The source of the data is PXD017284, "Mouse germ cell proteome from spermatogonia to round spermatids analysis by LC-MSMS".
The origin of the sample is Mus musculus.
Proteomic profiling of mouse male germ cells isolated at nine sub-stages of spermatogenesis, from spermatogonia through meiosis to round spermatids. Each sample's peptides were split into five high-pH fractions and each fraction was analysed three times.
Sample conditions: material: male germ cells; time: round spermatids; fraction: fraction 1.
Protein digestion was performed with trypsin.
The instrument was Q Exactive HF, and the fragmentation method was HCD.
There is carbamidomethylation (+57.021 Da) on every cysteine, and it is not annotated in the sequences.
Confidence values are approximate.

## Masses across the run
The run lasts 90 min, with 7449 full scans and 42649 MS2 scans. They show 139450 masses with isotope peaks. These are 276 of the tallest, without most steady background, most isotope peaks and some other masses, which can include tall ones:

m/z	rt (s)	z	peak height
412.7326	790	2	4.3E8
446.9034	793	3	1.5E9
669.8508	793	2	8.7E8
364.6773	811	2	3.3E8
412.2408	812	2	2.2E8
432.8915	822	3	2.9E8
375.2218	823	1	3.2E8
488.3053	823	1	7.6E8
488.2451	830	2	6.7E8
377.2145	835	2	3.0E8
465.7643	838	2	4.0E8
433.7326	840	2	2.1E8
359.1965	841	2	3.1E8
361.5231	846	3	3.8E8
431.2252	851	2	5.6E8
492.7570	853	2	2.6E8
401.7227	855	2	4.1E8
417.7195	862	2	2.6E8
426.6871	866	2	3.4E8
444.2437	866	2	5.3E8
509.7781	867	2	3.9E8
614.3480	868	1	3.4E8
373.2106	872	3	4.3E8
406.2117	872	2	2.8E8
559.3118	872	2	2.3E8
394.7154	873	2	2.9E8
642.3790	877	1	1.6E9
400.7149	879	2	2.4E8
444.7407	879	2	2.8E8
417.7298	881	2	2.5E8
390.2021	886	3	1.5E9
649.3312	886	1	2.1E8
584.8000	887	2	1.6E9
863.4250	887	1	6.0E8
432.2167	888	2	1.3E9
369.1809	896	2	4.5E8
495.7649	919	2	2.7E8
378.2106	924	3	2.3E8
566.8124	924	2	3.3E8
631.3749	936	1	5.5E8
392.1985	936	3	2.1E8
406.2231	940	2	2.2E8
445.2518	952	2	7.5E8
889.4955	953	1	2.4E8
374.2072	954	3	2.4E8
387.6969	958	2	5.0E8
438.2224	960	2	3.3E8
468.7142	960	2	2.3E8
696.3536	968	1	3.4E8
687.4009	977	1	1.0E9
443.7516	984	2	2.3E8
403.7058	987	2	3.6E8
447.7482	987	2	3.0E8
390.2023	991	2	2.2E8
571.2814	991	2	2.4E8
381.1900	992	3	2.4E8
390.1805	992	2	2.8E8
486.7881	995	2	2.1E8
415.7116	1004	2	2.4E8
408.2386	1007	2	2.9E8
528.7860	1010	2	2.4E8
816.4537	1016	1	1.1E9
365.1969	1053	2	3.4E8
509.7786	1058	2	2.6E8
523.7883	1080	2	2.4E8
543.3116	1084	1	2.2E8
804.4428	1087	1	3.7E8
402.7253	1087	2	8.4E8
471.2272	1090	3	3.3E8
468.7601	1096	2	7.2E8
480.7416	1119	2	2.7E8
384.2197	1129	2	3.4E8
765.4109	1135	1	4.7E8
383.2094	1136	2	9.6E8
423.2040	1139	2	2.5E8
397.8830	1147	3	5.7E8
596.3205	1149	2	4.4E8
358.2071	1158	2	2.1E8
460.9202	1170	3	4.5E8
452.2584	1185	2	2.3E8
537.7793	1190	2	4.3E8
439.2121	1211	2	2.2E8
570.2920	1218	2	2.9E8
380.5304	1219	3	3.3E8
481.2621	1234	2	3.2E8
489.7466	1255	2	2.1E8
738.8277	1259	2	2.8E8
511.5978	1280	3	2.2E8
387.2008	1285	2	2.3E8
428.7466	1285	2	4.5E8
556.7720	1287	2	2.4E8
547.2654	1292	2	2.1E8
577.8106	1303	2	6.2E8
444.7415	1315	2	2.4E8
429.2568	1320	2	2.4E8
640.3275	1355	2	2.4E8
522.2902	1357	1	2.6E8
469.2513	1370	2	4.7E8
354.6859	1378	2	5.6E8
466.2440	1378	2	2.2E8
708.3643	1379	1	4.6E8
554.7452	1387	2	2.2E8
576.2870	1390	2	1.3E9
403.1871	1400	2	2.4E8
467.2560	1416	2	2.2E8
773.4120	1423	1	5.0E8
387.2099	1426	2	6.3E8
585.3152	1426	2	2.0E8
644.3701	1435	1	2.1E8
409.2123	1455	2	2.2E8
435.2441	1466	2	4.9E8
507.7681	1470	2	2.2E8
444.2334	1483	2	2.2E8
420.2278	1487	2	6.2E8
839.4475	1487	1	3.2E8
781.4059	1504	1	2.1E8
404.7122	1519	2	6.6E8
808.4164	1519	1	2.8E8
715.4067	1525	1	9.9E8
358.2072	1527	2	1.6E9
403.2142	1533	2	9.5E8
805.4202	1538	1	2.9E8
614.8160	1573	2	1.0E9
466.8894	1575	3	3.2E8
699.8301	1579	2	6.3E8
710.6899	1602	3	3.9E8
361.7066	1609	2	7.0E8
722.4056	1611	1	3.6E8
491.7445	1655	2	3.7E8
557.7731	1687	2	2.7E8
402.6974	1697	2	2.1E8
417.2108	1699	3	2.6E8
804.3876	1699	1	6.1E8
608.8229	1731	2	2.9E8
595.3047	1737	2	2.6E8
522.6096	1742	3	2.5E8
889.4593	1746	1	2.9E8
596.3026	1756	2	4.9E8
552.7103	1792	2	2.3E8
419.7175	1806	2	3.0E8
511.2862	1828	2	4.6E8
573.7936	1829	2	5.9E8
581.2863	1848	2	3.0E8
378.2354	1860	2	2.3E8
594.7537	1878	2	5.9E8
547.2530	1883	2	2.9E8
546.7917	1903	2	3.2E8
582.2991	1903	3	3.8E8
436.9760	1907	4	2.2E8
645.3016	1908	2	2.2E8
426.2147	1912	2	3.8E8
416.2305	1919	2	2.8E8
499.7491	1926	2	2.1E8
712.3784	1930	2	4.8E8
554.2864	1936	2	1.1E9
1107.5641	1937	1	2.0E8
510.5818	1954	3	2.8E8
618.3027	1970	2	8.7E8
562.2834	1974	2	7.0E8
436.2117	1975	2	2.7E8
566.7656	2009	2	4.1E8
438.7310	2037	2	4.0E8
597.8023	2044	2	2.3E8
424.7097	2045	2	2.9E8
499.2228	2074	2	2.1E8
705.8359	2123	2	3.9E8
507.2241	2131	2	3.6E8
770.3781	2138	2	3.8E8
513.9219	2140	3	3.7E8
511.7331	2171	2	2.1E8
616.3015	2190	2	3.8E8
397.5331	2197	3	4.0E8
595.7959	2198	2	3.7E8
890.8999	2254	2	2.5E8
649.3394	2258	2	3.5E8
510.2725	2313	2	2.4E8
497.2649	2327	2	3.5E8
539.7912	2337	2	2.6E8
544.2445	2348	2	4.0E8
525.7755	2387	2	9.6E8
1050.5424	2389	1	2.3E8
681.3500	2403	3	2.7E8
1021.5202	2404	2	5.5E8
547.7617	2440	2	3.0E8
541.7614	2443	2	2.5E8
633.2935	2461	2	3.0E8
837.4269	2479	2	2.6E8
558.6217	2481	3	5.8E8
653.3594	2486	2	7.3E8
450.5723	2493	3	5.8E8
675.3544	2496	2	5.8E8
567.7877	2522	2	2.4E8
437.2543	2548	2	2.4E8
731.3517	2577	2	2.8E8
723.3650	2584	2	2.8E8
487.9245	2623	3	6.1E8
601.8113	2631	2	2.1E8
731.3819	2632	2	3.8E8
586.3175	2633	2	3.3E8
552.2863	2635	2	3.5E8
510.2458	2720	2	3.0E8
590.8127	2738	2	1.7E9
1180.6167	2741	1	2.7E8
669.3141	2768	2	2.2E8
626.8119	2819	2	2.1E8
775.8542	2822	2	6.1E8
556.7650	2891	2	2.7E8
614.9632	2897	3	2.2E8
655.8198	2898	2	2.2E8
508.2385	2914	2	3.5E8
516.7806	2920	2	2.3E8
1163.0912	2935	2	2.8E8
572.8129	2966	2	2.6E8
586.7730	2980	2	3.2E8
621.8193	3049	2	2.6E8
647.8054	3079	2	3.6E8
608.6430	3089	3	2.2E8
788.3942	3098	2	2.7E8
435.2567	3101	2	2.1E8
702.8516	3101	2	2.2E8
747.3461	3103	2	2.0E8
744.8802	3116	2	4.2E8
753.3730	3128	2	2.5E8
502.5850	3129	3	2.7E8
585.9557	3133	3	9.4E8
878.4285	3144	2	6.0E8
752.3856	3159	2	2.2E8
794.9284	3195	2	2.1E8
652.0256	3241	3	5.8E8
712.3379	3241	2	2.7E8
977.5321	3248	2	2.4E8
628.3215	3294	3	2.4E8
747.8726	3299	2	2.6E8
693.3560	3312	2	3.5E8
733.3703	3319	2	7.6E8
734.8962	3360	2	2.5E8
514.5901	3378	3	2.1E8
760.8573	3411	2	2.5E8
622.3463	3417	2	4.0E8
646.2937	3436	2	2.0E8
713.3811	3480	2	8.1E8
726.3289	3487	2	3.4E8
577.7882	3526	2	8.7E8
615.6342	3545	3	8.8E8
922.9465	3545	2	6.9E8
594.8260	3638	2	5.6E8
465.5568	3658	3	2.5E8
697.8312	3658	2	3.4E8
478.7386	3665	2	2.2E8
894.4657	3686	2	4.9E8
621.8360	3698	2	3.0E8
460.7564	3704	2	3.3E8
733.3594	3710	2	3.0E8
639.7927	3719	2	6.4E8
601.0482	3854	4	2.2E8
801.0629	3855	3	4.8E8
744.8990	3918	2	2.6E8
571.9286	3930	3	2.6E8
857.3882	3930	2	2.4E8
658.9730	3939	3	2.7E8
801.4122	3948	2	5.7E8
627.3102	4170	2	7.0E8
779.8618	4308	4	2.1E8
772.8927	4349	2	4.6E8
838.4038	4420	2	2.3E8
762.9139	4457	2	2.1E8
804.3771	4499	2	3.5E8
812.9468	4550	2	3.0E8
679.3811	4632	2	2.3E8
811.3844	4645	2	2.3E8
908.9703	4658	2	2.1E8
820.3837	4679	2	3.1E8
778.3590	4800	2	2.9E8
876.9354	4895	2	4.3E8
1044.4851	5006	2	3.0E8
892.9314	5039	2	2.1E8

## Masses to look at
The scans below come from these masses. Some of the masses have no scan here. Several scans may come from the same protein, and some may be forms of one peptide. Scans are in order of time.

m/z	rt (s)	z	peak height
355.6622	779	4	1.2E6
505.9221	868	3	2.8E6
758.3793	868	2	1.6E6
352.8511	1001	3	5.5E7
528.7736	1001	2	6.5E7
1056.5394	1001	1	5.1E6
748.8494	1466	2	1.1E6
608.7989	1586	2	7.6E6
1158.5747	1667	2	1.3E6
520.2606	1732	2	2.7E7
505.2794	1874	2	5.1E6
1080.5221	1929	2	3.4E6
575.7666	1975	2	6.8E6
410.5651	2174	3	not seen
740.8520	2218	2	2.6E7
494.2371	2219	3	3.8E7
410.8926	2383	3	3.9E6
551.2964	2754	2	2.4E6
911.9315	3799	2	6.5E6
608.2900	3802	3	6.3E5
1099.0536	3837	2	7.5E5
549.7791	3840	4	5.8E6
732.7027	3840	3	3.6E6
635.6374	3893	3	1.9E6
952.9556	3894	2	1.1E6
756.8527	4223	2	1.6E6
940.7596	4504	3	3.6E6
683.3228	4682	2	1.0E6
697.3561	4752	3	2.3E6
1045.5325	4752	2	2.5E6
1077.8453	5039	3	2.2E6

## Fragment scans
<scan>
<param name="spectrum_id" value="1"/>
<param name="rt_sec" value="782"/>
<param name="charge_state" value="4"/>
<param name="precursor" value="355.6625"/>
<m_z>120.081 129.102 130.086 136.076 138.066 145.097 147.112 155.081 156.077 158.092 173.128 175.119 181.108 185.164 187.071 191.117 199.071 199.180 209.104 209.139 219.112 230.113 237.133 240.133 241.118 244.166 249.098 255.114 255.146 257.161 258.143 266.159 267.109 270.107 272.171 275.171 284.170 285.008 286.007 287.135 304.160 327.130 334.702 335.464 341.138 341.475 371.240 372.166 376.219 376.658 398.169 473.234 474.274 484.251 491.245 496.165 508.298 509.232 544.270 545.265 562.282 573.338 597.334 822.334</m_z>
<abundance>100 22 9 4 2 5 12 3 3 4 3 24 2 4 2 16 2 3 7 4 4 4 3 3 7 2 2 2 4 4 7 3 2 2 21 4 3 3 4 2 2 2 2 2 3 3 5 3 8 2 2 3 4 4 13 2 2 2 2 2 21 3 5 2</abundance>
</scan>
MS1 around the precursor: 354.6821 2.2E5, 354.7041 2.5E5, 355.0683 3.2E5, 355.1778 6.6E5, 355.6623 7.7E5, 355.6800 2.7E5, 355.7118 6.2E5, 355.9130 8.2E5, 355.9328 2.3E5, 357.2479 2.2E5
Best hit: HAYHQDCHVPR (confidence 0.99)
From: PHD finger protein 1 (Phf1, Q9Z1B8)
Explained peaks:
* 136.08 = imm Y
* 158.09 = y1-NH3
* 175.12 = y1
* 181.11 = a2
* 209.10 = b2
* 255.11 = b4 2+
* 255.15 = y2-NH3
* 272.17 = y2
* 371.24 = y3
* 372.17 = b3
* 376.66 = b6 2+
* 508.30 = y4

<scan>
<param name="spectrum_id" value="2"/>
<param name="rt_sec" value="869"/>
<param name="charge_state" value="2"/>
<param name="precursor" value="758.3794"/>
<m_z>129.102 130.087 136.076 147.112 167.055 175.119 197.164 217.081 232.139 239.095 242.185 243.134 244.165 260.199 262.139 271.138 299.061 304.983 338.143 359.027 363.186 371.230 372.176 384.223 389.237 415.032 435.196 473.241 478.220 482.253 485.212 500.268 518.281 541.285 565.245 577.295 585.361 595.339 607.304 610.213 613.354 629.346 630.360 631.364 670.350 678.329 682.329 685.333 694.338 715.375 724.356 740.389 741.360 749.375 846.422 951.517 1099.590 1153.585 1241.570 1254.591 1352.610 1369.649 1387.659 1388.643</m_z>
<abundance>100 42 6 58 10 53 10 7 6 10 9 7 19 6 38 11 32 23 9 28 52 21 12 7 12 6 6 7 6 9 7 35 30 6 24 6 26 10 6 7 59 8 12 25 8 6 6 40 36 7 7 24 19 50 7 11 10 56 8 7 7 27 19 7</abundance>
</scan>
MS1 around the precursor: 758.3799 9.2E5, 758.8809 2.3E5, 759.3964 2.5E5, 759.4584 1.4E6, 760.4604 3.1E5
Best hit: KGACPRPAISDTDK (confidence 0.99)
From: Taperin (Tprn, A2AI08)
Explained peaks:
* 129.10 = y1-H2O
* 130.09 = y1-NH3
* 147.11 = y1
* 217.08 = int DT
* 262.14 = y2
* 363.19 = y3
* 478.22 = y4
* 541.29 = y10-H2O 2+
* 565.25 = y5
* 577.30 = b11 2+
* 670.35 = b6
* 678.33 = y6
* 685.33 = b13 2+
* 694.34 = y13 2+
* 749.38 = y7
* 846.42 = y8
* 951.52 = b9
* 1099.59 = y10
* 1153.59 = b11
* 1241.57 = y11-H2O
* 1352.61 = b13-NH3
* 1369.65 = b13
* 1387.66 = y13

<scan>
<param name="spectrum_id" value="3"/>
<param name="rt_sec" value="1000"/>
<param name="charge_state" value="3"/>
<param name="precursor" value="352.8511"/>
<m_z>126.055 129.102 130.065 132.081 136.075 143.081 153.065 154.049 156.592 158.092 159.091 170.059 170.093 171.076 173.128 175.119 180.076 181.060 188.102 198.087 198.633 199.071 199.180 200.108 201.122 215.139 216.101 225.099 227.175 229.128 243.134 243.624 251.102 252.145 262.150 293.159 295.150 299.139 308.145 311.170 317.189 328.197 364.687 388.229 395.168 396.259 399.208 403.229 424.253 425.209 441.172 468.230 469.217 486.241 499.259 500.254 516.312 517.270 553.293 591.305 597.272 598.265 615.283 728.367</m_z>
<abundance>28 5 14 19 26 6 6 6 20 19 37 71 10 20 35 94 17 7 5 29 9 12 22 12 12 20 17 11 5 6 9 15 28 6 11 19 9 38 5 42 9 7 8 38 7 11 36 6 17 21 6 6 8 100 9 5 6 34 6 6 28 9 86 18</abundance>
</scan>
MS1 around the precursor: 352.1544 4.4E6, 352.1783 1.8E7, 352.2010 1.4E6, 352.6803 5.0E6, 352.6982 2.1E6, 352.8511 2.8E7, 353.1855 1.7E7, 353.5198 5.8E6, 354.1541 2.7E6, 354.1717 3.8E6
Best hit: QSLIESSHR (confidence 0.99)
From: ATP-dependent RNA helicase DDX25 (Ddx25, Q9QY15)
Explained peaks:
* 156.59 = y2 2+
* 158.09 = y1-NH3
* 173.13 = int SL-CO
* 175.12 = y1
* 188.10 = a2
* 198.09 = b2-H2O
* 199.07 = b2-NH3
* 199.18 = int LI-CO
* 200.11 = y3 2+
* 201.12 = int SL
* 215.14 = int IE-CO
* 225.10 = int SH
* 227.18 = int LI
* 243.13 = int IE
* 243.62 = y4 2+
* 295.15 = y2-NH3
* 299.14 = y5-H2O 2+
* 308.15 = y5 2+
* 311.17 = b3-H2O
* 364.69 = y6 2+
* 399.21 = y3
* 424.25 = b4-H2O
* 441.17 = int ESSH
* 468.23 = y4-H2O
* 469.22 = y4-NH3
* 486.24 = y4
* 553.29 = b5-H2O
* 597.27 = y5-H2O
* 615.28 = y5
* 728.37 = y6

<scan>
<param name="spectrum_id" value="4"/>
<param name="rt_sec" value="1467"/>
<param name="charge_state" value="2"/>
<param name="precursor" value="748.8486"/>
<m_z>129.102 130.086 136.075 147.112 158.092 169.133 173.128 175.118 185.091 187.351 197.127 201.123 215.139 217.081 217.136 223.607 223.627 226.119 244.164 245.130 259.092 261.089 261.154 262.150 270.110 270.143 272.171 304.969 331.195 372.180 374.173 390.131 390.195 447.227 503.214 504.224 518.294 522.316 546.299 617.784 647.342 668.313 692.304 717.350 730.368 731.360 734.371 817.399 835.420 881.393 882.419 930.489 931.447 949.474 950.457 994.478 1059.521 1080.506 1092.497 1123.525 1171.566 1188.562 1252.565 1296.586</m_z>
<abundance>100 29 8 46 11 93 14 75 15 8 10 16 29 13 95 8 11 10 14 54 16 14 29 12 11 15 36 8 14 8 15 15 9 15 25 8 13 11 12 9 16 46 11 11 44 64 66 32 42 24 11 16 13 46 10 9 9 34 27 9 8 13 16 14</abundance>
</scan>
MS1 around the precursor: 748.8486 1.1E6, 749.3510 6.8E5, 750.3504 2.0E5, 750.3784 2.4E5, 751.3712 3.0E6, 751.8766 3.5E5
Best hit: LMEEIM[Oxidation]SEKENK (confidence 0.99)
From: Probable ATP-dependent RNA helicase DDX5 (Ddx5, Q61656)
Explained peaks:
* 129.10 = y1-H2O
* 130.09 = y1-NH3
* 147.11 = y1
* 217.14 = a2
* 245.13 = b2
* 261.15 = y2
* 372.18 = y3-H2O
* 374.17 = b3
* 390.13 = int MEE
* 390.20 = y3
* 503.21 = b4
* 518.29 = y4
* 617.78 = y10-H2O 2+
* 647.34 = y5
* 692.30 = y11 2+
* 734.37 = y6
* 817.40 = y7-CH4SO
* 881.39 = y7
* 930.49 = y8-CH4SO
* 994.48 = y8
* 1059.52 = y9-CH4SO
* 1123.53 = y9
* 1188.56 = y10-CH4SO
* 1252.57 = y10

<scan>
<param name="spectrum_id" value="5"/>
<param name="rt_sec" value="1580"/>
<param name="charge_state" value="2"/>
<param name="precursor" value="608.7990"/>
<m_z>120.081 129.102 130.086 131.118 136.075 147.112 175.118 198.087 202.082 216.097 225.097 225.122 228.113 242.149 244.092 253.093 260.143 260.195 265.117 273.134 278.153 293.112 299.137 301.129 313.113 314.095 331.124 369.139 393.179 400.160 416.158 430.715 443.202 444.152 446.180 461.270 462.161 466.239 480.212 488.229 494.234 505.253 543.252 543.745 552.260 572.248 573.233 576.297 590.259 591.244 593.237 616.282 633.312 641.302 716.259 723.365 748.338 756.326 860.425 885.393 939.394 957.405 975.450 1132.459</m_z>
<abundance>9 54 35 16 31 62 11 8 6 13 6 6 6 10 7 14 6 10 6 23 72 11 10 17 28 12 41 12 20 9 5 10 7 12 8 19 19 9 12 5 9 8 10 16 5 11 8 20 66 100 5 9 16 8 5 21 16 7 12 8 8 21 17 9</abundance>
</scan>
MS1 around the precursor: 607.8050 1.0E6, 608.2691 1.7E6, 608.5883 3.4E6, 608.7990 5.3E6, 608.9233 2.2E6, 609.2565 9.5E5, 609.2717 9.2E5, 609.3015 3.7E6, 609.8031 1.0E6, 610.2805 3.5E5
Best hit: IQDHFN[Deamidated]SNIK (confidence 0.98)
From: ATP-dependent RNA helicase DDX25 (Ddx25, Q9QY15)
Explained peaks:
* 120.08 = imm F
* 129.10 = y1-H2O
* 130.09 = y1-NH3
* 147.11 = y1
* 225.12 = b2-NH3
* 242.15 = b2
* 260.20 = y2
* 400.16 = int DHF
* 430.72 = y7 2+
* 461.27 = y4
* 466.24 = a4
* 488.23 = y8 2+
* 494.23 = b4
* 543.25 = y9-H2O 2+
* 543.75 = y9-NH3 2+
* 552.26 = y9 2+
* 576.30 = y5
* 641.30 = b5
* 723.37 = y6
* 756.33 = b6
* 860.43 = y7
* 939.39 = b8-H2O
* 957.41 = b8
* 975.45 = y8

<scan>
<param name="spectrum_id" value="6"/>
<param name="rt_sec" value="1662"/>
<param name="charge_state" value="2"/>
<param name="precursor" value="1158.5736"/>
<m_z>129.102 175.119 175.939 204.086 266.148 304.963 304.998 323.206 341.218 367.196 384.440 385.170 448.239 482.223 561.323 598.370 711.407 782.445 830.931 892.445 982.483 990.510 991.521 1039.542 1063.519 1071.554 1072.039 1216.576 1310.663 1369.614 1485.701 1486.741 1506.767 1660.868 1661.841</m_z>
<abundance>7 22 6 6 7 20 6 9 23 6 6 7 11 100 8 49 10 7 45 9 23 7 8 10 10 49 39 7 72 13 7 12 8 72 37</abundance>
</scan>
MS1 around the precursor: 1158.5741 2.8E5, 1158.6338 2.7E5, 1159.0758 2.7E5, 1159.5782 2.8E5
Best hit: SSPPATDPGPVPSSPSQEPPTKR (confidence 0.90)
From: UBX domain-containing protein 1 (Ubxn1, Q922Y1)
Explained peaks:
* 175.12 = y1
* 266.15 = int PPA
* 367.20 = int PPAT
* 385.17 = int PATD
* 482.22 = int PPATD
* 598.37 = y5
* 830.93 = y16 2+
* 1039.54 = y9
* 1071.55 = y21 2+
* 1310.66 = y12
* 1506.77 = y14
* 1660.87 = y16

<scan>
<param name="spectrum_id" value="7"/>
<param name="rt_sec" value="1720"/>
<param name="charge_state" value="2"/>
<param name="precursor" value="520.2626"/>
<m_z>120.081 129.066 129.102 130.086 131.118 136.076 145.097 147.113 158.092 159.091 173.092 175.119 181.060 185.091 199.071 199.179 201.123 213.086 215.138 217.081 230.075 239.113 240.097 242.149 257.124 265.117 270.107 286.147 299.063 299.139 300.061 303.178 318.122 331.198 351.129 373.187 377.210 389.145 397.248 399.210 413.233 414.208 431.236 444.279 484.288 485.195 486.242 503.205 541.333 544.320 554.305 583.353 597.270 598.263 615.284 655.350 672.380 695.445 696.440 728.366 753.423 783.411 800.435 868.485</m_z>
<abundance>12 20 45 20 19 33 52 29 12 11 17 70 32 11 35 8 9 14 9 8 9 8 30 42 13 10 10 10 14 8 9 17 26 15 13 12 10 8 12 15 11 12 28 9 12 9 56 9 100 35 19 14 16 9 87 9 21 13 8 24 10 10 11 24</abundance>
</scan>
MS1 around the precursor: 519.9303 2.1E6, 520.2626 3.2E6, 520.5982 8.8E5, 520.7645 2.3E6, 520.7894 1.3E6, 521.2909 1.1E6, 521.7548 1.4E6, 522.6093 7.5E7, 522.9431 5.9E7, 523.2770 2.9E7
Relative to scan 3, the neutral mass is about 17.02 Da lighter. The peaks in common include scan 3's y1, y3, y4, y5 and y6.
Best hit: [Gln->pyro-Glu]-QSLIESSHR (confidence 0.98)
From: ATP-dependent RNA helicase DDX25 (Ddx25, Q9QY15)
Explained peaks:
* 158.09 = y1-NH3
* 175.12 = y1
* 181.06 = b2-H2O
* 199.07 = b2
* 299.14 = y5-H2O 2+
* 399.21 = y3
* 486.24 = y4
* 597.27 = y5-H2O
* 598.26 = y5-NH3
* 615.28 = y5
* 728.37 = y6

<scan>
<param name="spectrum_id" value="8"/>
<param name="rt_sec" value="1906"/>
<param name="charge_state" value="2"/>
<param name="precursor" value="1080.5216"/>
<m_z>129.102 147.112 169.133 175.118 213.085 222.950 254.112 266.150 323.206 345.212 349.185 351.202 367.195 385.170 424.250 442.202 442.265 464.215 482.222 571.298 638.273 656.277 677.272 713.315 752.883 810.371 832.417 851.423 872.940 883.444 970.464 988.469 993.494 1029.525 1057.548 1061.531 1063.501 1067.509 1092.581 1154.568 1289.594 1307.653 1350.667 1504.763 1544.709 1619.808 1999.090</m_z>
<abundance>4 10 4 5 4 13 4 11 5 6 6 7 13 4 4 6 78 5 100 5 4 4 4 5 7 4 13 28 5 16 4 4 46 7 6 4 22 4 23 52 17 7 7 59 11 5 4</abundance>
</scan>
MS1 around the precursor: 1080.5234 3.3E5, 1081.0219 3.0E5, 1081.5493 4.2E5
Compared with scan 6, the neutral mass is about 156.10 Da lighter. Moved by the same mass: scan 6's y5 to 442.27 (y4 here), y9 to 883.44 (y8 here), y12 to 1154.57 (y11 here), y14 to 1350.67 (y13 here), y16 to 1504.76 (y15 here).
Best hit: SSPPATDPGPVPSSPSQEPPTK (confidence 0.90)
From: UBX domain-containing protein 1 (Ubxn1, Q922Y1)
Explained peaks:
* 129.10 = y1-H2O
* 147.11 = y1
* 213.09 = int DP
* 254.11 = b3-H2O
* 266.15 = int PPA
* 345.21 = y3
* 351.20 = int PGPV
* 367.20 = int PPAT
* 385.17 = int PATD
* 424.25 = y4-H2O
* 442.27 = y4
* 482.22 = int PPATD
* 571.30 = y5
* 638.27 = b7-H2O
* 656.28 = b7
* 752.88 = y15 2+
* 810.37 = b9
* 883.44 = y8
* 988.47 = b11-H2O
* 993.49 = y20 2+
* 1154.57 = y11
* 1350.67 = y13
* 1504.76 = y15
* 1619.81 = y16

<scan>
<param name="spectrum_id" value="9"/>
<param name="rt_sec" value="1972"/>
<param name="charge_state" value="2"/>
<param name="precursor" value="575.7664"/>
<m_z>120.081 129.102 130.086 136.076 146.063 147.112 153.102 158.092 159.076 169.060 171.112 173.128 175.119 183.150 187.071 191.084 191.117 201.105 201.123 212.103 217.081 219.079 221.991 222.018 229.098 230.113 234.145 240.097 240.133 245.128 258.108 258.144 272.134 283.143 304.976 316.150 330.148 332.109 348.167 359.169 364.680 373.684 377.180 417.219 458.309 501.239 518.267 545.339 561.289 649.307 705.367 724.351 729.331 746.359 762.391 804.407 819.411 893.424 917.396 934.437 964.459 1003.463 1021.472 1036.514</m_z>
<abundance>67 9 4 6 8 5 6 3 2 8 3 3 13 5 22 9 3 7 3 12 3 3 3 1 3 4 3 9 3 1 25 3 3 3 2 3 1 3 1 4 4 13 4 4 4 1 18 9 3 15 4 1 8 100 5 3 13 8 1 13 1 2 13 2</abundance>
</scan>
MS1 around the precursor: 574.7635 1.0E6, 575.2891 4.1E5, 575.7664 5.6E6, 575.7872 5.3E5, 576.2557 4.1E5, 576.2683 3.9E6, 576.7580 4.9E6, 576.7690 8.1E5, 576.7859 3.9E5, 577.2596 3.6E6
Best hit: EGAFPMTQNR (confidence 0.99)
From: Conserved oligomeric Golgi complex subunit 1 (Cog1, Q9Z160)
Explained peaks:
* 120.08 = imm F
* 158.09 = y1-NH3
* 159.08 = a2
* 169.06 = b2-H2O
* 175.12 = y1
* 187.07 = b2
* 201.11 = int PM-CO
* 229.10 = int PM
* 230.11 = a3
* 240.10 = b3-H2O
* 245.13 = int FP
* 258.11 = b3
* 272.13 = y2-NH3
* 316.15 = y5-H2O 2+
* 330.15 = int PMT
* 364.68 = y6-H2O 2+
* 373.68 = y6 2+
* 417.22 = y3
* 501.24 = y4-NH3
* 518.27 = y4
* 649.31 = y5
* 729.33 = y6-NH3
* 746.36 = y6
* 893.42 = y7
* 964.46 = y8

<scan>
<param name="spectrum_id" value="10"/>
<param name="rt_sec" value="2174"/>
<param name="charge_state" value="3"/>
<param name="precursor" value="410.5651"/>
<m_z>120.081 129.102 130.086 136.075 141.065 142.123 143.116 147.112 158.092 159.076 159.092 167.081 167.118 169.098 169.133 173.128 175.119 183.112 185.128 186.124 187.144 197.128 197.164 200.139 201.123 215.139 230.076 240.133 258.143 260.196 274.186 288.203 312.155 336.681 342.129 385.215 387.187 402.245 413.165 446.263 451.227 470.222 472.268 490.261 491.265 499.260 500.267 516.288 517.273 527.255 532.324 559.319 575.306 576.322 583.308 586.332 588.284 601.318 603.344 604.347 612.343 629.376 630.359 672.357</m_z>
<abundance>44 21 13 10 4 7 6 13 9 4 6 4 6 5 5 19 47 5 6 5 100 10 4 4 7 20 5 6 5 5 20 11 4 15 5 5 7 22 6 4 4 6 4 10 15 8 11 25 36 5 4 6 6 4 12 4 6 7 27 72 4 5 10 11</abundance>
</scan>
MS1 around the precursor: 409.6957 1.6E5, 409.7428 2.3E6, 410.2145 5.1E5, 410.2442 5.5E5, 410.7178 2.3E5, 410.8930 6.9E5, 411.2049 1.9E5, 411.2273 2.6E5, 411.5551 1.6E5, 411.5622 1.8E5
Best hit: KEELTLNNIR (confidence 0.99)
From: ATP-dependent RNA helicase DDX25 (Ddx25, Q9QY15)
Explained peaks:
* 158.09 = y1-NH3
* 175.12 = y1
* 240.13 = b2-H2O
* 258.14 = b2
* 288.20 = y2
* 385.22 = y3-NH3
* 387.19 = b3
* 402.25 = y3
* 499.26 = y4-NH3
* 500.27 = b4
* 516.29 = y4
* 583.31 = b5-H2O
* 601.32 = b5
* 612.34 = y5-NH3
* 629.38 = y5

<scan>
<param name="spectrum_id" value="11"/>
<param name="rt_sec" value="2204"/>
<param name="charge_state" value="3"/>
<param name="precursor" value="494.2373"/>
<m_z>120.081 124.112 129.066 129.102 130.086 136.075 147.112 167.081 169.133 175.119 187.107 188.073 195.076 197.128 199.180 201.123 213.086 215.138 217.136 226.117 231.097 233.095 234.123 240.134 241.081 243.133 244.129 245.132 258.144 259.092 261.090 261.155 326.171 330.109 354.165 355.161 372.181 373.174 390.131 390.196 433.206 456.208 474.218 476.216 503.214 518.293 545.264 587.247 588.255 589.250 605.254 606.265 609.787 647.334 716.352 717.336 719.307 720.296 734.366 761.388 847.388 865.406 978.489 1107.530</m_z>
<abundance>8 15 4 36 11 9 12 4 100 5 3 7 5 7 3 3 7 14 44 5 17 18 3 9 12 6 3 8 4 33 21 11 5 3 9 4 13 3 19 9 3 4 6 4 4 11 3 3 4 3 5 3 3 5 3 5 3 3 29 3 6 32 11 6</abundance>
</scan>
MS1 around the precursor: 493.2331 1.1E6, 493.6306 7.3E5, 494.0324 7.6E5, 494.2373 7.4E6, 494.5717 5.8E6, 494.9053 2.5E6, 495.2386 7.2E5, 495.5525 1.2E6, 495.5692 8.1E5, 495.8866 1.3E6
Compared with scan 4, this peptide measures about 15.99 Da lighter. The peaks in common include scan 4's b2, b4, y1, y2, y3, y4, y5 and y6. Moved by the same mass: that scan's y7 to 865.41, y8 to 978.49, y9 to 1107.53.
Best hit: LMEEIMSEKENK (confidence 0.99)
From: Probable ATP-dependent RNA helicase DDX5 (Ddx5, Q61656)
Explained peaks:
* 129.10 = y1-H2O
* 130.09 = y1-NH3
* 147.11 = y1
* 217.14 = a2
* 244.13 = y2-NH3
* 245.13 = b2
* 261.16 = y2
* 373.17 = y3-NH3
* 390.13 = int MEE
* 390.20 = y3
* 433.21 = y7 2+
* 474.22 = int SEKE
* 476.22 = int MSEK
* 503.21 = b4
* 518.29 = y4
* 545.26 = y9-H2O 2+
* 609.79 = y10-H2O 2+
* 647.33 = y5
* 716.35 = y6-H2O
* 717.34 = y6-NH3
* 734.37 = y6
* 847.39 = y7-H2O
* 865.41 = y7
* 978.49 = y8
* 1107.53 = y9

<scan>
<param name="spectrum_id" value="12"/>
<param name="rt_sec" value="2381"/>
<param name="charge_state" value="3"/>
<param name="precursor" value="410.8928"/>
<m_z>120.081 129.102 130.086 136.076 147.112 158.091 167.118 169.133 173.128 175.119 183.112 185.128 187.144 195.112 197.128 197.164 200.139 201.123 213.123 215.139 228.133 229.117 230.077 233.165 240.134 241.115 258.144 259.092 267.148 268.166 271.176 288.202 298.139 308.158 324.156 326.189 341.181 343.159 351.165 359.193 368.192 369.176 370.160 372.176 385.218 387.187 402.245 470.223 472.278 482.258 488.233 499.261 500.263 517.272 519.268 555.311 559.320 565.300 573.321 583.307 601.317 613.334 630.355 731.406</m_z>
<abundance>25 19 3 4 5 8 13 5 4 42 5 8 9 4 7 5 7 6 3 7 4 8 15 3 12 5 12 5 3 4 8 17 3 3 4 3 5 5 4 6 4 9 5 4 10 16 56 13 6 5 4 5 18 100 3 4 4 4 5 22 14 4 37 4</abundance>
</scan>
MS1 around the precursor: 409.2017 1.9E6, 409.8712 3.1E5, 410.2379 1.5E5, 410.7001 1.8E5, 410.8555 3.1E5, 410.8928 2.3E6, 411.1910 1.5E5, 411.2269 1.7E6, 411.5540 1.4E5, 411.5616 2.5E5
Compared with scan 10, this peptide measures about 0.98 Da heavier. The peaks in common include that scan's b2, b3, b5, y1, y2 and y3. Moved by the same mass: scan 10's y4 to 517.27, y5 to 630.36.
Best hit: KEELTLN[Deamidated]NIR (confidence 0.99)
From: ATP-dependent RNA helicase DDX25 (Ddx25, Q9QY15)
Explained peaks:
* 158.09 = y1-NH3
* 175.12 = y1
* 187.14 = int LT-CO
* 197.13 = int LT-H2O
* 200.14 = int NI-CO
* 201.12 = int LN[Deamidated]-CO
* 215.14 = int LT
* 228.13 = int NI
* 229.12 = int LN[Deamidated]
* 230.08 = int N[Deamidated]N
* 240.13 = b2-H2O
* 241.12 = b2-NH3
* 258.14 = b2
* 259.09 = int EE
* 271.18 = y2-NH3
* 288.20 = y2
* 343.16 = int LN[Deamidated]N
* 359.19 = a3
* 368.19 = y9 3+
* 369.18 = b3-H2O
* 370.16 = b3-NH3
* 372.18 = int EEL
* 385.22 = y3-NH3
* 387.19 = b3
* 402.25 = y3
* 482.26 = b4-H2O
* 499.26 = y4-H2O
* 517.27 = y4
* 573.32 = a5
* 583.31 = b5-H2O
* 601.32 = b5
* 613.33 = y5-NH3
* 630.36 = y5
* 731.41 = y6

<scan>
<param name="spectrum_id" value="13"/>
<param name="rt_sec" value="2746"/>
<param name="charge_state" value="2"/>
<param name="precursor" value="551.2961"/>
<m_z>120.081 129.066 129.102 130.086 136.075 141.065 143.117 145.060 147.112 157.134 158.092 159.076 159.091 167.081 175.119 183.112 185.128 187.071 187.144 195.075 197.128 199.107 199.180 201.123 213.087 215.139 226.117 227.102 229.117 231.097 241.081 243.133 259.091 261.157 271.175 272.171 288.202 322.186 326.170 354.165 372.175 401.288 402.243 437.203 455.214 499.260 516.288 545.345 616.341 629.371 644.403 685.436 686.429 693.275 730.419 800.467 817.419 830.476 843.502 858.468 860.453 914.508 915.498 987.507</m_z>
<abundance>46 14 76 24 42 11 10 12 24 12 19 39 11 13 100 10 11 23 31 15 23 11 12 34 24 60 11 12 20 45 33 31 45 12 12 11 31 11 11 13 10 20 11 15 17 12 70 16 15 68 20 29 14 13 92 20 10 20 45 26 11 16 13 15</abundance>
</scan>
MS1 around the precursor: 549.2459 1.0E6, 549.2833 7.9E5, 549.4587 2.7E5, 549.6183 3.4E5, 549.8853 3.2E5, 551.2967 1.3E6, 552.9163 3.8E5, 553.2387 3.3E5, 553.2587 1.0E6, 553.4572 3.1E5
Against scan 10, the neutral mass is about 128.10 Da lighter. Shared peaks include scan 10's y1, y2, y3, y4 and y5. Moved by the same mass: scan 10's b3 to 259.09 (b2 here), b4 to 372.18 (b3 here).
Best hit: EELTLNNIR (confidence 0.99)
From: ATP-dependent RNA helicase DDX25 (Ddx25, Q9QY15)
Explained peaks:
* 158.09 = y1-NH3
* 175.12 = y1
* 231.10 = a2
* 241.08 = b2-H2O
* 259.09 = b2
* 271.18 = y2-NH3
* 288.20 = y2
* 354.17 = b3-H2O
* 372.18 = b3
* 402.24 = y3
* 455.21 = b4-H2O
* 499.26 = y4-NH3
* 516.29 = y4
* 629.37 = y5
* 730.42 = y6
* 843.50 = y7

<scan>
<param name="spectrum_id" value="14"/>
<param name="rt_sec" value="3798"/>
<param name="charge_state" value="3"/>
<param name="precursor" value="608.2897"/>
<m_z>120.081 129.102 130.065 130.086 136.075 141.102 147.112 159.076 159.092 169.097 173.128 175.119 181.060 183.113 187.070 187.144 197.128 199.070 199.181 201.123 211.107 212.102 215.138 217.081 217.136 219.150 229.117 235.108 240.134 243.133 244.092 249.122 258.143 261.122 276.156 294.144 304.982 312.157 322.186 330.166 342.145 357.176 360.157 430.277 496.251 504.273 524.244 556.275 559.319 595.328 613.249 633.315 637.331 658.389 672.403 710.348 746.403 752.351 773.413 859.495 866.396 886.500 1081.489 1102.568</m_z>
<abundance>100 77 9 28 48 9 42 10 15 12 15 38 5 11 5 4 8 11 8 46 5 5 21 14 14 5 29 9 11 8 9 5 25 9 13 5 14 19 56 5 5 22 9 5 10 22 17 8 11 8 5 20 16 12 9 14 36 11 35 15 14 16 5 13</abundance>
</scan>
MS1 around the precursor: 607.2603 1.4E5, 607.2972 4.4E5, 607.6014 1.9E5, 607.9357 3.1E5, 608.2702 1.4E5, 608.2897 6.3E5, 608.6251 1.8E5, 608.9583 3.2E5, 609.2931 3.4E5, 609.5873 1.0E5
Best hit: EVMLTPASQNDLSDFR (confidence 0.99)
From: Taperin (Tprn, A2AI08)
Explained peaks:
* 120.08 = imm F
* 175.12 = y1
* 201.12 = a2
* 211.11 = b2-H2O
* 229.12 = b2
* 322.19 = y2
* 342.15 = b3-H2O
* 357.18 = int TPAS
* 360.16 = b3
* 524.24 = y4
* 556.28 = b5-H2O
* 637.33 = y5
* 752.35 = y6
* 866.40 = y7
* 1081.49 = y9

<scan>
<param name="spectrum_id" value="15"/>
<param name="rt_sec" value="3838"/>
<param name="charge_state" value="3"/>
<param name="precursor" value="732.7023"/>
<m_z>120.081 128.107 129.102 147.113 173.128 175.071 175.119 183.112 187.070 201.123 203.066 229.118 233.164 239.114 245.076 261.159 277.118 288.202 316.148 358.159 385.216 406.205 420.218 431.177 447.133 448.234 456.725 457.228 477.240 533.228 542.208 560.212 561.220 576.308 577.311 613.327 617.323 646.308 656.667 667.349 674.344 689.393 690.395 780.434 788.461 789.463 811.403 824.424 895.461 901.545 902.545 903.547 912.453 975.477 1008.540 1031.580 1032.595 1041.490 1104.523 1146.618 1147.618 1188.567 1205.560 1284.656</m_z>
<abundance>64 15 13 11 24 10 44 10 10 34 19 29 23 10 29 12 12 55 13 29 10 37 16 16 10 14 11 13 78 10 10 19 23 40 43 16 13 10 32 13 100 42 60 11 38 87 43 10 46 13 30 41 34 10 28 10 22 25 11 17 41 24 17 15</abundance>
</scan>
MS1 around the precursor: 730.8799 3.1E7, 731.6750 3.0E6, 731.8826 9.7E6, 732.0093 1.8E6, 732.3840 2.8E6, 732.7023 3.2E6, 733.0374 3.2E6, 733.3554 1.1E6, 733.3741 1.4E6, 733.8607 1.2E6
Best hit: LDLRDPNALFETHGAEEIR (confidence 0.99)
From: Conserved oligomeric Golgi complex subunit 1 (Cog1, Q9Z160)
Explained peaks:
* 120.08 = imm F
* 175.12 = y1
* 201.12 = a2
* 229.12 = b2
* 288.20 = y2
* 385.22 = int DLR
* 406.21 = y7 2+
* 448.23 = b8 2+
* 456.73 = y8 2+
* 613.33 = b5
* 617.32 = y5
* 656.67 = y17 3+
* 674.34 = y6
* 811.40 = y7
* 824.42 = b7
* 895.46 = b8
* 912.45 = y8
* 1008.54 = b9
* 1041.49 = y9
* 1188.57 = y10
* 1284.66 = b11

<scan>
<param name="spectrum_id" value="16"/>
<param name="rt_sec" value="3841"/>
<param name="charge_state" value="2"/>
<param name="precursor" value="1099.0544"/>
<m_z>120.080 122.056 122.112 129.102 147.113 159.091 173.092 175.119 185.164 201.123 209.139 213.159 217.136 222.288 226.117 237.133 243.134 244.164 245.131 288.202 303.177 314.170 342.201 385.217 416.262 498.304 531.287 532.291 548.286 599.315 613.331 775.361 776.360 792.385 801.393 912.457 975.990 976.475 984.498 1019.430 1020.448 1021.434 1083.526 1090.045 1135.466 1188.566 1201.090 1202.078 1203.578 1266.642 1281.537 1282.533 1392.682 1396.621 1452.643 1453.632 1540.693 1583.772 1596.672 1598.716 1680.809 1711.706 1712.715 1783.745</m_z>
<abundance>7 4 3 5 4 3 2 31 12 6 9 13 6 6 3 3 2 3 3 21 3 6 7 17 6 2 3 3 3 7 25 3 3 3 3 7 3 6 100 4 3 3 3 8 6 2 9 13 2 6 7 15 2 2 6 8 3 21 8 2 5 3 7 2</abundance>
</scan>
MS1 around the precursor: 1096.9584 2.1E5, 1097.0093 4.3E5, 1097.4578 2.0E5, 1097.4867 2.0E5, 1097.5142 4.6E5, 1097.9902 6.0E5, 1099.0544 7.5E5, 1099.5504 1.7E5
Best hit: LDLRDPNALFETHGAEEIR with an M+1 precursor (confidence 0.90)
From: Conserved oligomeric Golgi complex subunit 1 (Cog1, Q9Z160)
Explained peaks:
* 120.08 = imm F
* 175.12 = y1
* 201.12 = a2
* 243.13 = int EI
* 288.20 = y2
* 342.20 = b3
* 385.22 = int DLR
* 498.30 = b4
* 599.32 = y5-H2O
* 613.33 = b5
* 792.39 = y14 2+
* 912.46 = y8
* 975.99 = y17-NH3 2+
* 984.50 = y17 2+
* 1090.05 = precursor-NH3 2+
* 1188.57 = y10
* 1266.64 = b11-H2O
* 1583.77 = y14
* 1680.81 = y15-H2O

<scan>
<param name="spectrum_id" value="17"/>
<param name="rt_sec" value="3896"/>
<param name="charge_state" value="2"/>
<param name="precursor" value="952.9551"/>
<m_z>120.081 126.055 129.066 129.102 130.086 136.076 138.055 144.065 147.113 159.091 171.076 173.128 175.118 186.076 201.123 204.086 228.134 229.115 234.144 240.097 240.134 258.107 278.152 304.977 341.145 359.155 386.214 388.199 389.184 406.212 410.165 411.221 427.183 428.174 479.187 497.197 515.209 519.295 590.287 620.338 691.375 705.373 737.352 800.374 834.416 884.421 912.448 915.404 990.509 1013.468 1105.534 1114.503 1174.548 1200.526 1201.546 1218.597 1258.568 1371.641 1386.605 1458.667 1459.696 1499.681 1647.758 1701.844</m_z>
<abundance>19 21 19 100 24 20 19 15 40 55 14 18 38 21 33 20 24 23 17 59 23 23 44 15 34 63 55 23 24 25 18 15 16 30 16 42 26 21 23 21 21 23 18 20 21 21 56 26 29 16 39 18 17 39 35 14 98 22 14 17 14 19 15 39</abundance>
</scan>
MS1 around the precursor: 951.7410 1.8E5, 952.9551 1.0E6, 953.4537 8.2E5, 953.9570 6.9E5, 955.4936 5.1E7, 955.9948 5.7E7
Best hit: KEGEENIDGVEWLQMK (confidence 0.99)
From: General transcription factor 3C polypeptide 6 (Gtf3c6, Q9D8P7)
Explained peaks:
* 129.10 = y1-H2O
* 130.09 = y1-NH3
* 147.11 = y1
* 159.09 = imm W
* 240.13 = b2-H2O
* 278.15 = y2
* 388.20 = y3-H2O
* 389.18 = y3-NH3
* 406.21 = y3
* 427.18 = b4-NH3
* 519.30 = y4
* 705.37 = y5
* 800.37 = b7
* 834.42 = y6
* 915.40 = b8
* 990.51 = y8
* 1105.53 = y9
* 1200.53 = b11
* 1218.60 = y10
* 1386.61 = b12
* 1499.68 = b13
* 1647.76 = y14

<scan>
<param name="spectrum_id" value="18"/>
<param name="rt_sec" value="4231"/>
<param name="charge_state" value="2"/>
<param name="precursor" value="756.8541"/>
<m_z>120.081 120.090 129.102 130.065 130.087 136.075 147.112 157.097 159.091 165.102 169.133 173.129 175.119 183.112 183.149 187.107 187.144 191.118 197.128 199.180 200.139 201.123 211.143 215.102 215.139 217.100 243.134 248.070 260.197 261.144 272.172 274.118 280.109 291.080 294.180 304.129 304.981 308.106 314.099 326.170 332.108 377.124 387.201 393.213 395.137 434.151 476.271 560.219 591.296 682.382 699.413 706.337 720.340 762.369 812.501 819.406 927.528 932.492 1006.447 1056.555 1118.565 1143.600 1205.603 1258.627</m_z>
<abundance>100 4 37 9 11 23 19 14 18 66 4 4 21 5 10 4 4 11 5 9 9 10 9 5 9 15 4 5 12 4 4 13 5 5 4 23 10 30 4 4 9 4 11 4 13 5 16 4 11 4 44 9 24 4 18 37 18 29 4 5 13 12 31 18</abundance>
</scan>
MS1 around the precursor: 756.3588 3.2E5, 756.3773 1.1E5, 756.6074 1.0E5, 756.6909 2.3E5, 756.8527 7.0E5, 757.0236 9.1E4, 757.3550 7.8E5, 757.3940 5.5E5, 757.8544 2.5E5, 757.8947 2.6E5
Best hit: FCSWLVEDSEIK (confidence 0.99)
From: Dynein axonemal assembly factor 9 (Dnaaf9, Q7TT23)
Explained peaks:
* 120.08 = imm F
* 129.10 = y1-H2O
* 130.09 = y1-NH3
* 147.11 = y1
* 159.09 = imm W
* 215.14 = int EI-CO
* 243.13 = int EI
* 248.07 = int CS
* 260.20 = y2
* 274.12 = int SW
* 280.11 = a2
* 308.11 = b2
* 314.10 = int EDS-H2O
* 332.11 = int EDS
* 377.12 = b3-H2O
* 387.20 = int SWL
* 395.14 = b3
* 434.15 = int CSW
* 476.27 = y4
* 591.30 = y5
* 720.34 = y6
* 819.41 = y7
* 932.49 = y8
* 1118.57 = y9
* 1205.60 = y10

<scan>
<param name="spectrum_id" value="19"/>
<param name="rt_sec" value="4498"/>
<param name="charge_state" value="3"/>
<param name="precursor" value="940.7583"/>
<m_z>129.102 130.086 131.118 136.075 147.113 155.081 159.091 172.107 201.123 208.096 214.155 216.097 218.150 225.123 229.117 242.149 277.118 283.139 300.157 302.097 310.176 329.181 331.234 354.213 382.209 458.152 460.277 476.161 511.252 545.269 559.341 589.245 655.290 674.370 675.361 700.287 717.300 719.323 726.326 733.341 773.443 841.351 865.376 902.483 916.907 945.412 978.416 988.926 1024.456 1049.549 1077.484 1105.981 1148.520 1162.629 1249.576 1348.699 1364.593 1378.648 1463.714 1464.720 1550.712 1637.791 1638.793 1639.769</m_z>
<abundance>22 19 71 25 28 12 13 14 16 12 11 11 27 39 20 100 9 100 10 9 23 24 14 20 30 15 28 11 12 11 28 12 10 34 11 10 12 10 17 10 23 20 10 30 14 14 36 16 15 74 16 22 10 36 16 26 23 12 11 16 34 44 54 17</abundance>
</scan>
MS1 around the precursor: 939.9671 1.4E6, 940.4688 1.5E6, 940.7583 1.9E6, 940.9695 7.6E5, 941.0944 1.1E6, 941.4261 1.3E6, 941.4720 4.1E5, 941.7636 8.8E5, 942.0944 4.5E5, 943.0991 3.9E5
Best hit: LDPGQVYASGPNAWDTAVHDASEEYK (confidence 0.99)
From: Transmembrane protein 222 (Tmem222, Q8BVA2)
Explained peaks:
* 129.10 = y1-H2O
* 130.09 = y1-NH3
* 136.08 = imm Y
* 147.11 = y1
* 159.09 = imm W
* 201.12 = a2
* 216.10 = int ASG
* 229.12 = b2
* 283.14 = int PGQ
* 310.18 = y2
* 382.21 = int PGQV
* 511.25 = b5
* 545.27 = int PGQVY
* 655.29 = y5
* 726.33 = y6
* 841.35 = y7
* 916.91 = y16 2+
* 945.41 = y17 2+
* 978.42 = y8
* 988.93 = y18 2+
* 1024.46 = y19 2+
* 1077.48 = y9
* 1105.98 = y20 2+
* 1148.52 = y10
* 1249.58 = y11
* 1364.59 = y12
Probably co-isolated: LQSSDGEIFEVDVEIAK (2+), giving y2 218.15, b2 242.15, b3 329.18, y3 331.23, y4 460.28, y5 559.34, y6 674.37, b7 717.30, y7 773.44, y8 902.48, y9 1049.55, y10 1162.63, y12 1348.70, y15 1637.79

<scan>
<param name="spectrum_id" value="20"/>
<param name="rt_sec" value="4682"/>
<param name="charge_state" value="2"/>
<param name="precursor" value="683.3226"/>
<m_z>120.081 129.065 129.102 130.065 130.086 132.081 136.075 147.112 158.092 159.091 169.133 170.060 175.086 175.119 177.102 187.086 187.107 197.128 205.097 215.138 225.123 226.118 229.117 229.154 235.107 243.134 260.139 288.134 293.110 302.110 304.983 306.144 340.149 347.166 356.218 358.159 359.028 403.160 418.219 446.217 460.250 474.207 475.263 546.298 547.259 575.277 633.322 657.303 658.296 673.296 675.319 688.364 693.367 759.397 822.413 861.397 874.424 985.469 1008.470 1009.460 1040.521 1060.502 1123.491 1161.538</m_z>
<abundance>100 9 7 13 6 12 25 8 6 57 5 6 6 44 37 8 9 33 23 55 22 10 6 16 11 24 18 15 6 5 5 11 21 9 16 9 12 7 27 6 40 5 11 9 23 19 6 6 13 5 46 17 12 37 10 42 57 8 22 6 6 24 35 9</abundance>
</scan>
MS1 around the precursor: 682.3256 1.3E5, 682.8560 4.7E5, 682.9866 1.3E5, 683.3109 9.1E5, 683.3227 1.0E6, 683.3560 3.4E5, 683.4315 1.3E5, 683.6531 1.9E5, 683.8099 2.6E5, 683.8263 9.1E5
Best hit: GFTWDALDLGDR (confidence 0.99)
From: Glycylpeptide N-tetradecanoyltransferase 1 (Nmt1, O70310)
Explained peaks:
* 120.08 = imm F
* 158.09 = y1-NH3
* 159.09 = imm W
* 175.12 = y1
* 177.10 = a2
* 187.09 = b2-H2O
* 205.10 = b2
* 229.12 = int LD
* 288.13 = b3-H2O
* 302.11 = int WD
* 306.14 = b3
* 347.17 = y3
* 403.16 = int TWD
* 460.25 = y4
* 474.21 = b4-H2O
* 575.28 = y5
* 688.36 = y6
* 759.40 = y7
* 874.42 = y8
* 1060.50 = y9

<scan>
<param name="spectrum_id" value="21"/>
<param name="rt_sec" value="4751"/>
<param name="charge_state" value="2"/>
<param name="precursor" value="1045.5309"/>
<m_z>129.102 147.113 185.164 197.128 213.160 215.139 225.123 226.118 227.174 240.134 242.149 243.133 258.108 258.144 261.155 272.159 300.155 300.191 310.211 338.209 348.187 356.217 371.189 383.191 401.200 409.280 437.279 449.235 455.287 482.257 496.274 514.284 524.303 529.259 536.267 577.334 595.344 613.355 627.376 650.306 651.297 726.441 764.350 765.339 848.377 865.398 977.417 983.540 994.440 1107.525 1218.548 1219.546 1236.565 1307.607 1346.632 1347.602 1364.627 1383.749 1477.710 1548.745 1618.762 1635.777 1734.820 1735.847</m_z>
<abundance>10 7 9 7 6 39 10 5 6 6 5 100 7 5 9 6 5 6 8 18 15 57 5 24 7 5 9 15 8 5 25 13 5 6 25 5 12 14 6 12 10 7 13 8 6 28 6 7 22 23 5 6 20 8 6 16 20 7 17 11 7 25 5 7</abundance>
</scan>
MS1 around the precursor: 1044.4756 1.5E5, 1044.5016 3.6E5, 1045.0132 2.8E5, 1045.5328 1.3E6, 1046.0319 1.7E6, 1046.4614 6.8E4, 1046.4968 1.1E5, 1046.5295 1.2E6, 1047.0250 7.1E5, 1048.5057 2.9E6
Best hit: ELLVSALQELETNNSTSNK (confidence 0.99)
From: Conserved oligomeric Golgi complex subunit 1 (Cog1, Q9Z160)
Explained peaks:
* 129.10 = y1-H2O
* 147.11 = y1
* 185.16 = int LV-CO
* 213.16 = int LV
* 215.14 = a2
* 225.12 = b2-H2O
* 227.17 = int LL
* 240.13 = int VSA-H2O
* 242.15 = int LQ
* 243.13 = b2
* 258.11 = int QE
* 258.14 = int VSA
* 261.16 = y2
* 272.16 = int SAL
* 300.19 = int LVS
* 338.21 = b3-H2O
* 348.19 = y3
* 356.22 = b3
* 371.19 = int LQE
* 437.28 = b4-H2O
* 449.24 = y4
* 455.29 = b4
* 524.30 = b5-H2O
* 536.27 = y5
* 595.34 = b6-H2O
* 613.36 = b6
* 650.31 = y6
* 726.44 = b7
* 764.35 = y7
* 848.38 = y8-NH3
* 865.40 = y8
* 977.42 = y9-NH3
* 983.54 = b9
* 994.44 = y9
* 1107.53 = y10
* 1218.55 = y11-H2O
* 1219.55 = y11-NH3
* 1236.57 = y11
* 1347.60 = y12-NH3
* 1364.63 = y12
* 1477.71 = y13
* 1548.75 = y14
* 1618.76 = y15-NH3
* 1635.78 = y15

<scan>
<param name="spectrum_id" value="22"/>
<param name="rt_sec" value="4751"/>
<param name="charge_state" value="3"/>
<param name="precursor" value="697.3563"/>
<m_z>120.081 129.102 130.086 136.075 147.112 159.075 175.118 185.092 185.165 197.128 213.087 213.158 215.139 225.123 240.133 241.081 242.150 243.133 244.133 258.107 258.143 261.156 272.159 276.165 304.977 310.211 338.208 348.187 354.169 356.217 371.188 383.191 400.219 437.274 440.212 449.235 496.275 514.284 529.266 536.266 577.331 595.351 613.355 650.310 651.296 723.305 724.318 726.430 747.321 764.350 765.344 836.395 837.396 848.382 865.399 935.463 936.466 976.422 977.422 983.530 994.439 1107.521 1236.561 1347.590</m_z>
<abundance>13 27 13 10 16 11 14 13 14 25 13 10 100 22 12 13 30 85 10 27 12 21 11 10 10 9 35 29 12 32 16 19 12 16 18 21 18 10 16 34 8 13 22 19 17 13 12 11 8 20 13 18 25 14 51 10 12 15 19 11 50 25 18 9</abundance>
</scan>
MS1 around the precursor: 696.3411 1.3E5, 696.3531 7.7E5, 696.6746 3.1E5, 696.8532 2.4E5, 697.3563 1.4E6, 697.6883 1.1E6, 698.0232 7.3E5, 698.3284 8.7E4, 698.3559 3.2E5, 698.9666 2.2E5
Same neutral mass as scan 21, at another charge and at about the same time. Shared peaks include that scan's y4, y5, y6, y7, y8, y9, y10 and y11.
Best hit: ELLVSALQELETNNSTSNK (confidence 0.99)
From: Conserved oligomeric Golgi complex subunit 1 (Cog1, Q9Z160)
Explained peaks:
* 129.10 = y1-H2O
* 130.09 = y1-NH3
* 147.11 = y1
* 159.08 = int SA
* 185.17 = int LV-CO
* 213.16 = int LV
* 215.14 = a2
* 225.12 = y4 2+
* 240.13 = int VSA-H2O
* 242.15 = int LQ
* 243.13 = b2
* 258.11 = int QE
* 258.14 = int VSA
* 261.16 = y2
* 272.16 = int SAL
* 338.21 = b3-H2O
* 348.19 = y3
* 356.22 = b3
* 400.22 = int SALQ
* 437.27 = b4-H2O
* 449.24 = y4
* 536.27 = y5
* 613.36 = b6
* 650.31 = y6
* 726.43 = b7
* 747.32 = y7-NH3
* 764.35 = y7
* 848.38 = y8-NH3
* 865.40 = y8
* 976.42 = y9-H2O
* 977.42 = y9-NH3
* 983.53 = b9
* 994.44 = y9
* 1107.52 = y10
* 1236.56 = y11
* 1347.59 = y12-NH3

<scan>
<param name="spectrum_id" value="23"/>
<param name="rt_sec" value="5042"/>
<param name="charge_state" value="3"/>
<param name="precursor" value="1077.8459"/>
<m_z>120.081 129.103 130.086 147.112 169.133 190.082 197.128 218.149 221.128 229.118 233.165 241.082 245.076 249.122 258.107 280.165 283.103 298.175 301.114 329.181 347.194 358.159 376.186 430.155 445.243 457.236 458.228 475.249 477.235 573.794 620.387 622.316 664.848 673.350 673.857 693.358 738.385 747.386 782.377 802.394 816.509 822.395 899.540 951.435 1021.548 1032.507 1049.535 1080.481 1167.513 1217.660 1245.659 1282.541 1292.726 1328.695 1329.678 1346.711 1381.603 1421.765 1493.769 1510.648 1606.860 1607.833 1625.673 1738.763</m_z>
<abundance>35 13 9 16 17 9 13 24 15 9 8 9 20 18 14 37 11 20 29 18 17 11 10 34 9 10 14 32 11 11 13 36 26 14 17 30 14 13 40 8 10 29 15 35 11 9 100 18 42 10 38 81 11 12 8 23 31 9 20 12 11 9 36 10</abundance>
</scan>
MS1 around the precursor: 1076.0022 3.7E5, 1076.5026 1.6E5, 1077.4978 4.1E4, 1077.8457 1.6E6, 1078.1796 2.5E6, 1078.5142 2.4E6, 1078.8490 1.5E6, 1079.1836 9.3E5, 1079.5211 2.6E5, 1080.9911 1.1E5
Best hit: N[Deamidated]GQEPVRPGLPVTFIDEVDSEEEAFQEAK (confidence 0.95)
From: Taperin (Tprn, A2AI08)
Explained peaks:
* 120.08 = imm F
* 129.10 = y1-H2O
* 130.09 = y1-NH3
* 147.11 = y1
* 169.13 = int PV-CO
* 197.13 = int PV
* 218.15 = y2
* 221.13 = int TF-CO
* 229.12 = int ID
* 245.08 = int DE
* 249.12 = int TF
* 258.11 = int QE
* 280.17 = int PVT-H2O
* 283.10 = b3-H2O
* 298.18 = int PVT
* 301.11 = b3
* 329.18 = y3-H2O
* 347.19 = y3
* 358.16 = int IDE
* 376.19 = int FID
* 430.16 = b4
* 445.24 = int PVTF
* 457.24 = y4-H2O
* 458.23 = y4-NH3
* 475.25 = y4
* 477.24 = int TFID
* 573.79 = b11 2+
* 620.39 = int PVRPGL
* 622.32 = y5
* 664.85 = b13-H2O 2+
* 673.35 = int PVTFID
* 673.86 = b13 2+
* 693.36 = y6
* 738.39 = b14-H2O 2+
* 747.39 = b14 2+
* 782.38 = b7
* 822.40 = y7
* 951.44 = y8
* 1032.51 = b10-NH3
* 1049.54 = b10
* 1080.48 = y9
* 1167.51 = y10
* 1217.66 = a12
* 1245.66 = b12
* 1282.54 = y11
* 1328.70 = b13-H2O
* 1329.68 = b13-NH3
* 1346.71 = b13
* 1381.60 = y12
* 1493.77 = b14
* 1510.65 = y13
* 1606.86 = b15
* 1625.67 = y14
* 1738.76 = y15

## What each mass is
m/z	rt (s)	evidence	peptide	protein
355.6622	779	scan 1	HAYHQDCHVPR	Phf1
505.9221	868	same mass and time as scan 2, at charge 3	KGACPRPAISDTDK	Tprn
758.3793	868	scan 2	KGACPRPAISDTDK	Tprn
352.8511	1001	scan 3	QSLIESSHR	Ddx25
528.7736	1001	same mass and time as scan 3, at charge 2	QSLIESSHR	Ddx25
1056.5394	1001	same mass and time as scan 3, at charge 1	QSLIESSHR	Ddx25
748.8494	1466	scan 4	LMEEIM[Oxidation]SEKENK	Ddx5
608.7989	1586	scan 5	IQDHFN[Deamidated]SNIK	Ddx25
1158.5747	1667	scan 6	SSPPATDPGPVPSSPSQEPPTKR	Ubxn1
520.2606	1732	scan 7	[Gln->pyro-Glu]-QSLIESSHR	Ddx25
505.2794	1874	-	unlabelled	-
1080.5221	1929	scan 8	SSPPATDPGPVPSSPSQEPPTK	Ubxn1
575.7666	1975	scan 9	EGAFPMTQNR	Cog1
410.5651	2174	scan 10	KEELTLNNIR	Ddx25
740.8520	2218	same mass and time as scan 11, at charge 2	LMEEIMSEKENK	Ddx5
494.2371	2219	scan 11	LMEEIMSEKENK	Ddx5
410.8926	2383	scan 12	KEELTLN[Deamidated]NIR	Ddx25
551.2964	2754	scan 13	EELTLNNIR	Ddx25
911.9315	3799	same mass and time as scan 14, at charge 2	EVMLTPASQNDLSDFR	Tprn
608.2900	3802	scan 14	EVMLTPASQNDLSDFR	Tprn
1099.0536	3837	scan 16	LDLRDPNALFETHGAEEIR with an M+1 precursor	Cog1
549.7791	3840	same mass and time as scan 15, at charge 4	LDLRDPNALFETHGAEEIR	Cog1
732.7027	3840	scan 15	LDLRDPNALFETHGAEEIR	Cog1
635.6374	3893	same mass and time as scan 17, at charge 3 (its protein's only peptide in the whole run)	KEGEENIDGVEWLQMK	Gtf3c6 (rests on one peptide)
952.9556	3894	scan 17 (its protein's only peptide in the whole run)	KEGEENIDGVEWLQMK	Gtf3c6 (rests on one peptide)
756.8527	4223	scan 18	FCSWLVEDSEIK	Dnaaf9
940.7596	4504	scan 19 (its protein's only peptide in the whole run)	LDPGQVYASGPNAWDTAVHDASEEYK	Tmem222 (rests on one peptide)
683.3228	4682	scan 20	GFTWDALDLGDR	Nmt1
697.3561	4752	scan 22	ELLVSALQELETNNSTSNK	Cog1
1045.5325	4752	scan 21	ELLVSALQELETNNSTSNK	Cog1
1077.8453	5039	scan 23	N[Deamidated]GQEPVRPGLPVTFIDEVDSEEEAFQEAK	Tprn

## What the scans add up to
- Scans 2, 14 and 23: 3 peptides of Taperin (Tprn, A2AI08). These scans cover residues 435-448, 482-510 and 727-742 of its 749 residues.
- Scans 3, 5, 7, 10, 12 and 13: 4 peptides of ATP-dependent RNA helicase DDX25 (Ddx25, Q9QY15). These scans cover residues 74-82, 305-314 and 460-469 of its 484 residues.
- Scans 6 and 8: 2 peptides of UBX domain-containing protein 1 (Ubxn1, Q922Y1). These scans cover residues 187-209 of its 297 residues.
- Scans 9, 15, 16, 21 and 22: 3 peptides of Conserved oligomeric Golgi complex subunit 1 (Cog1, Q9Z160). These scans cover residues 13-31, 442-460 and 794-803 of its 980 residues.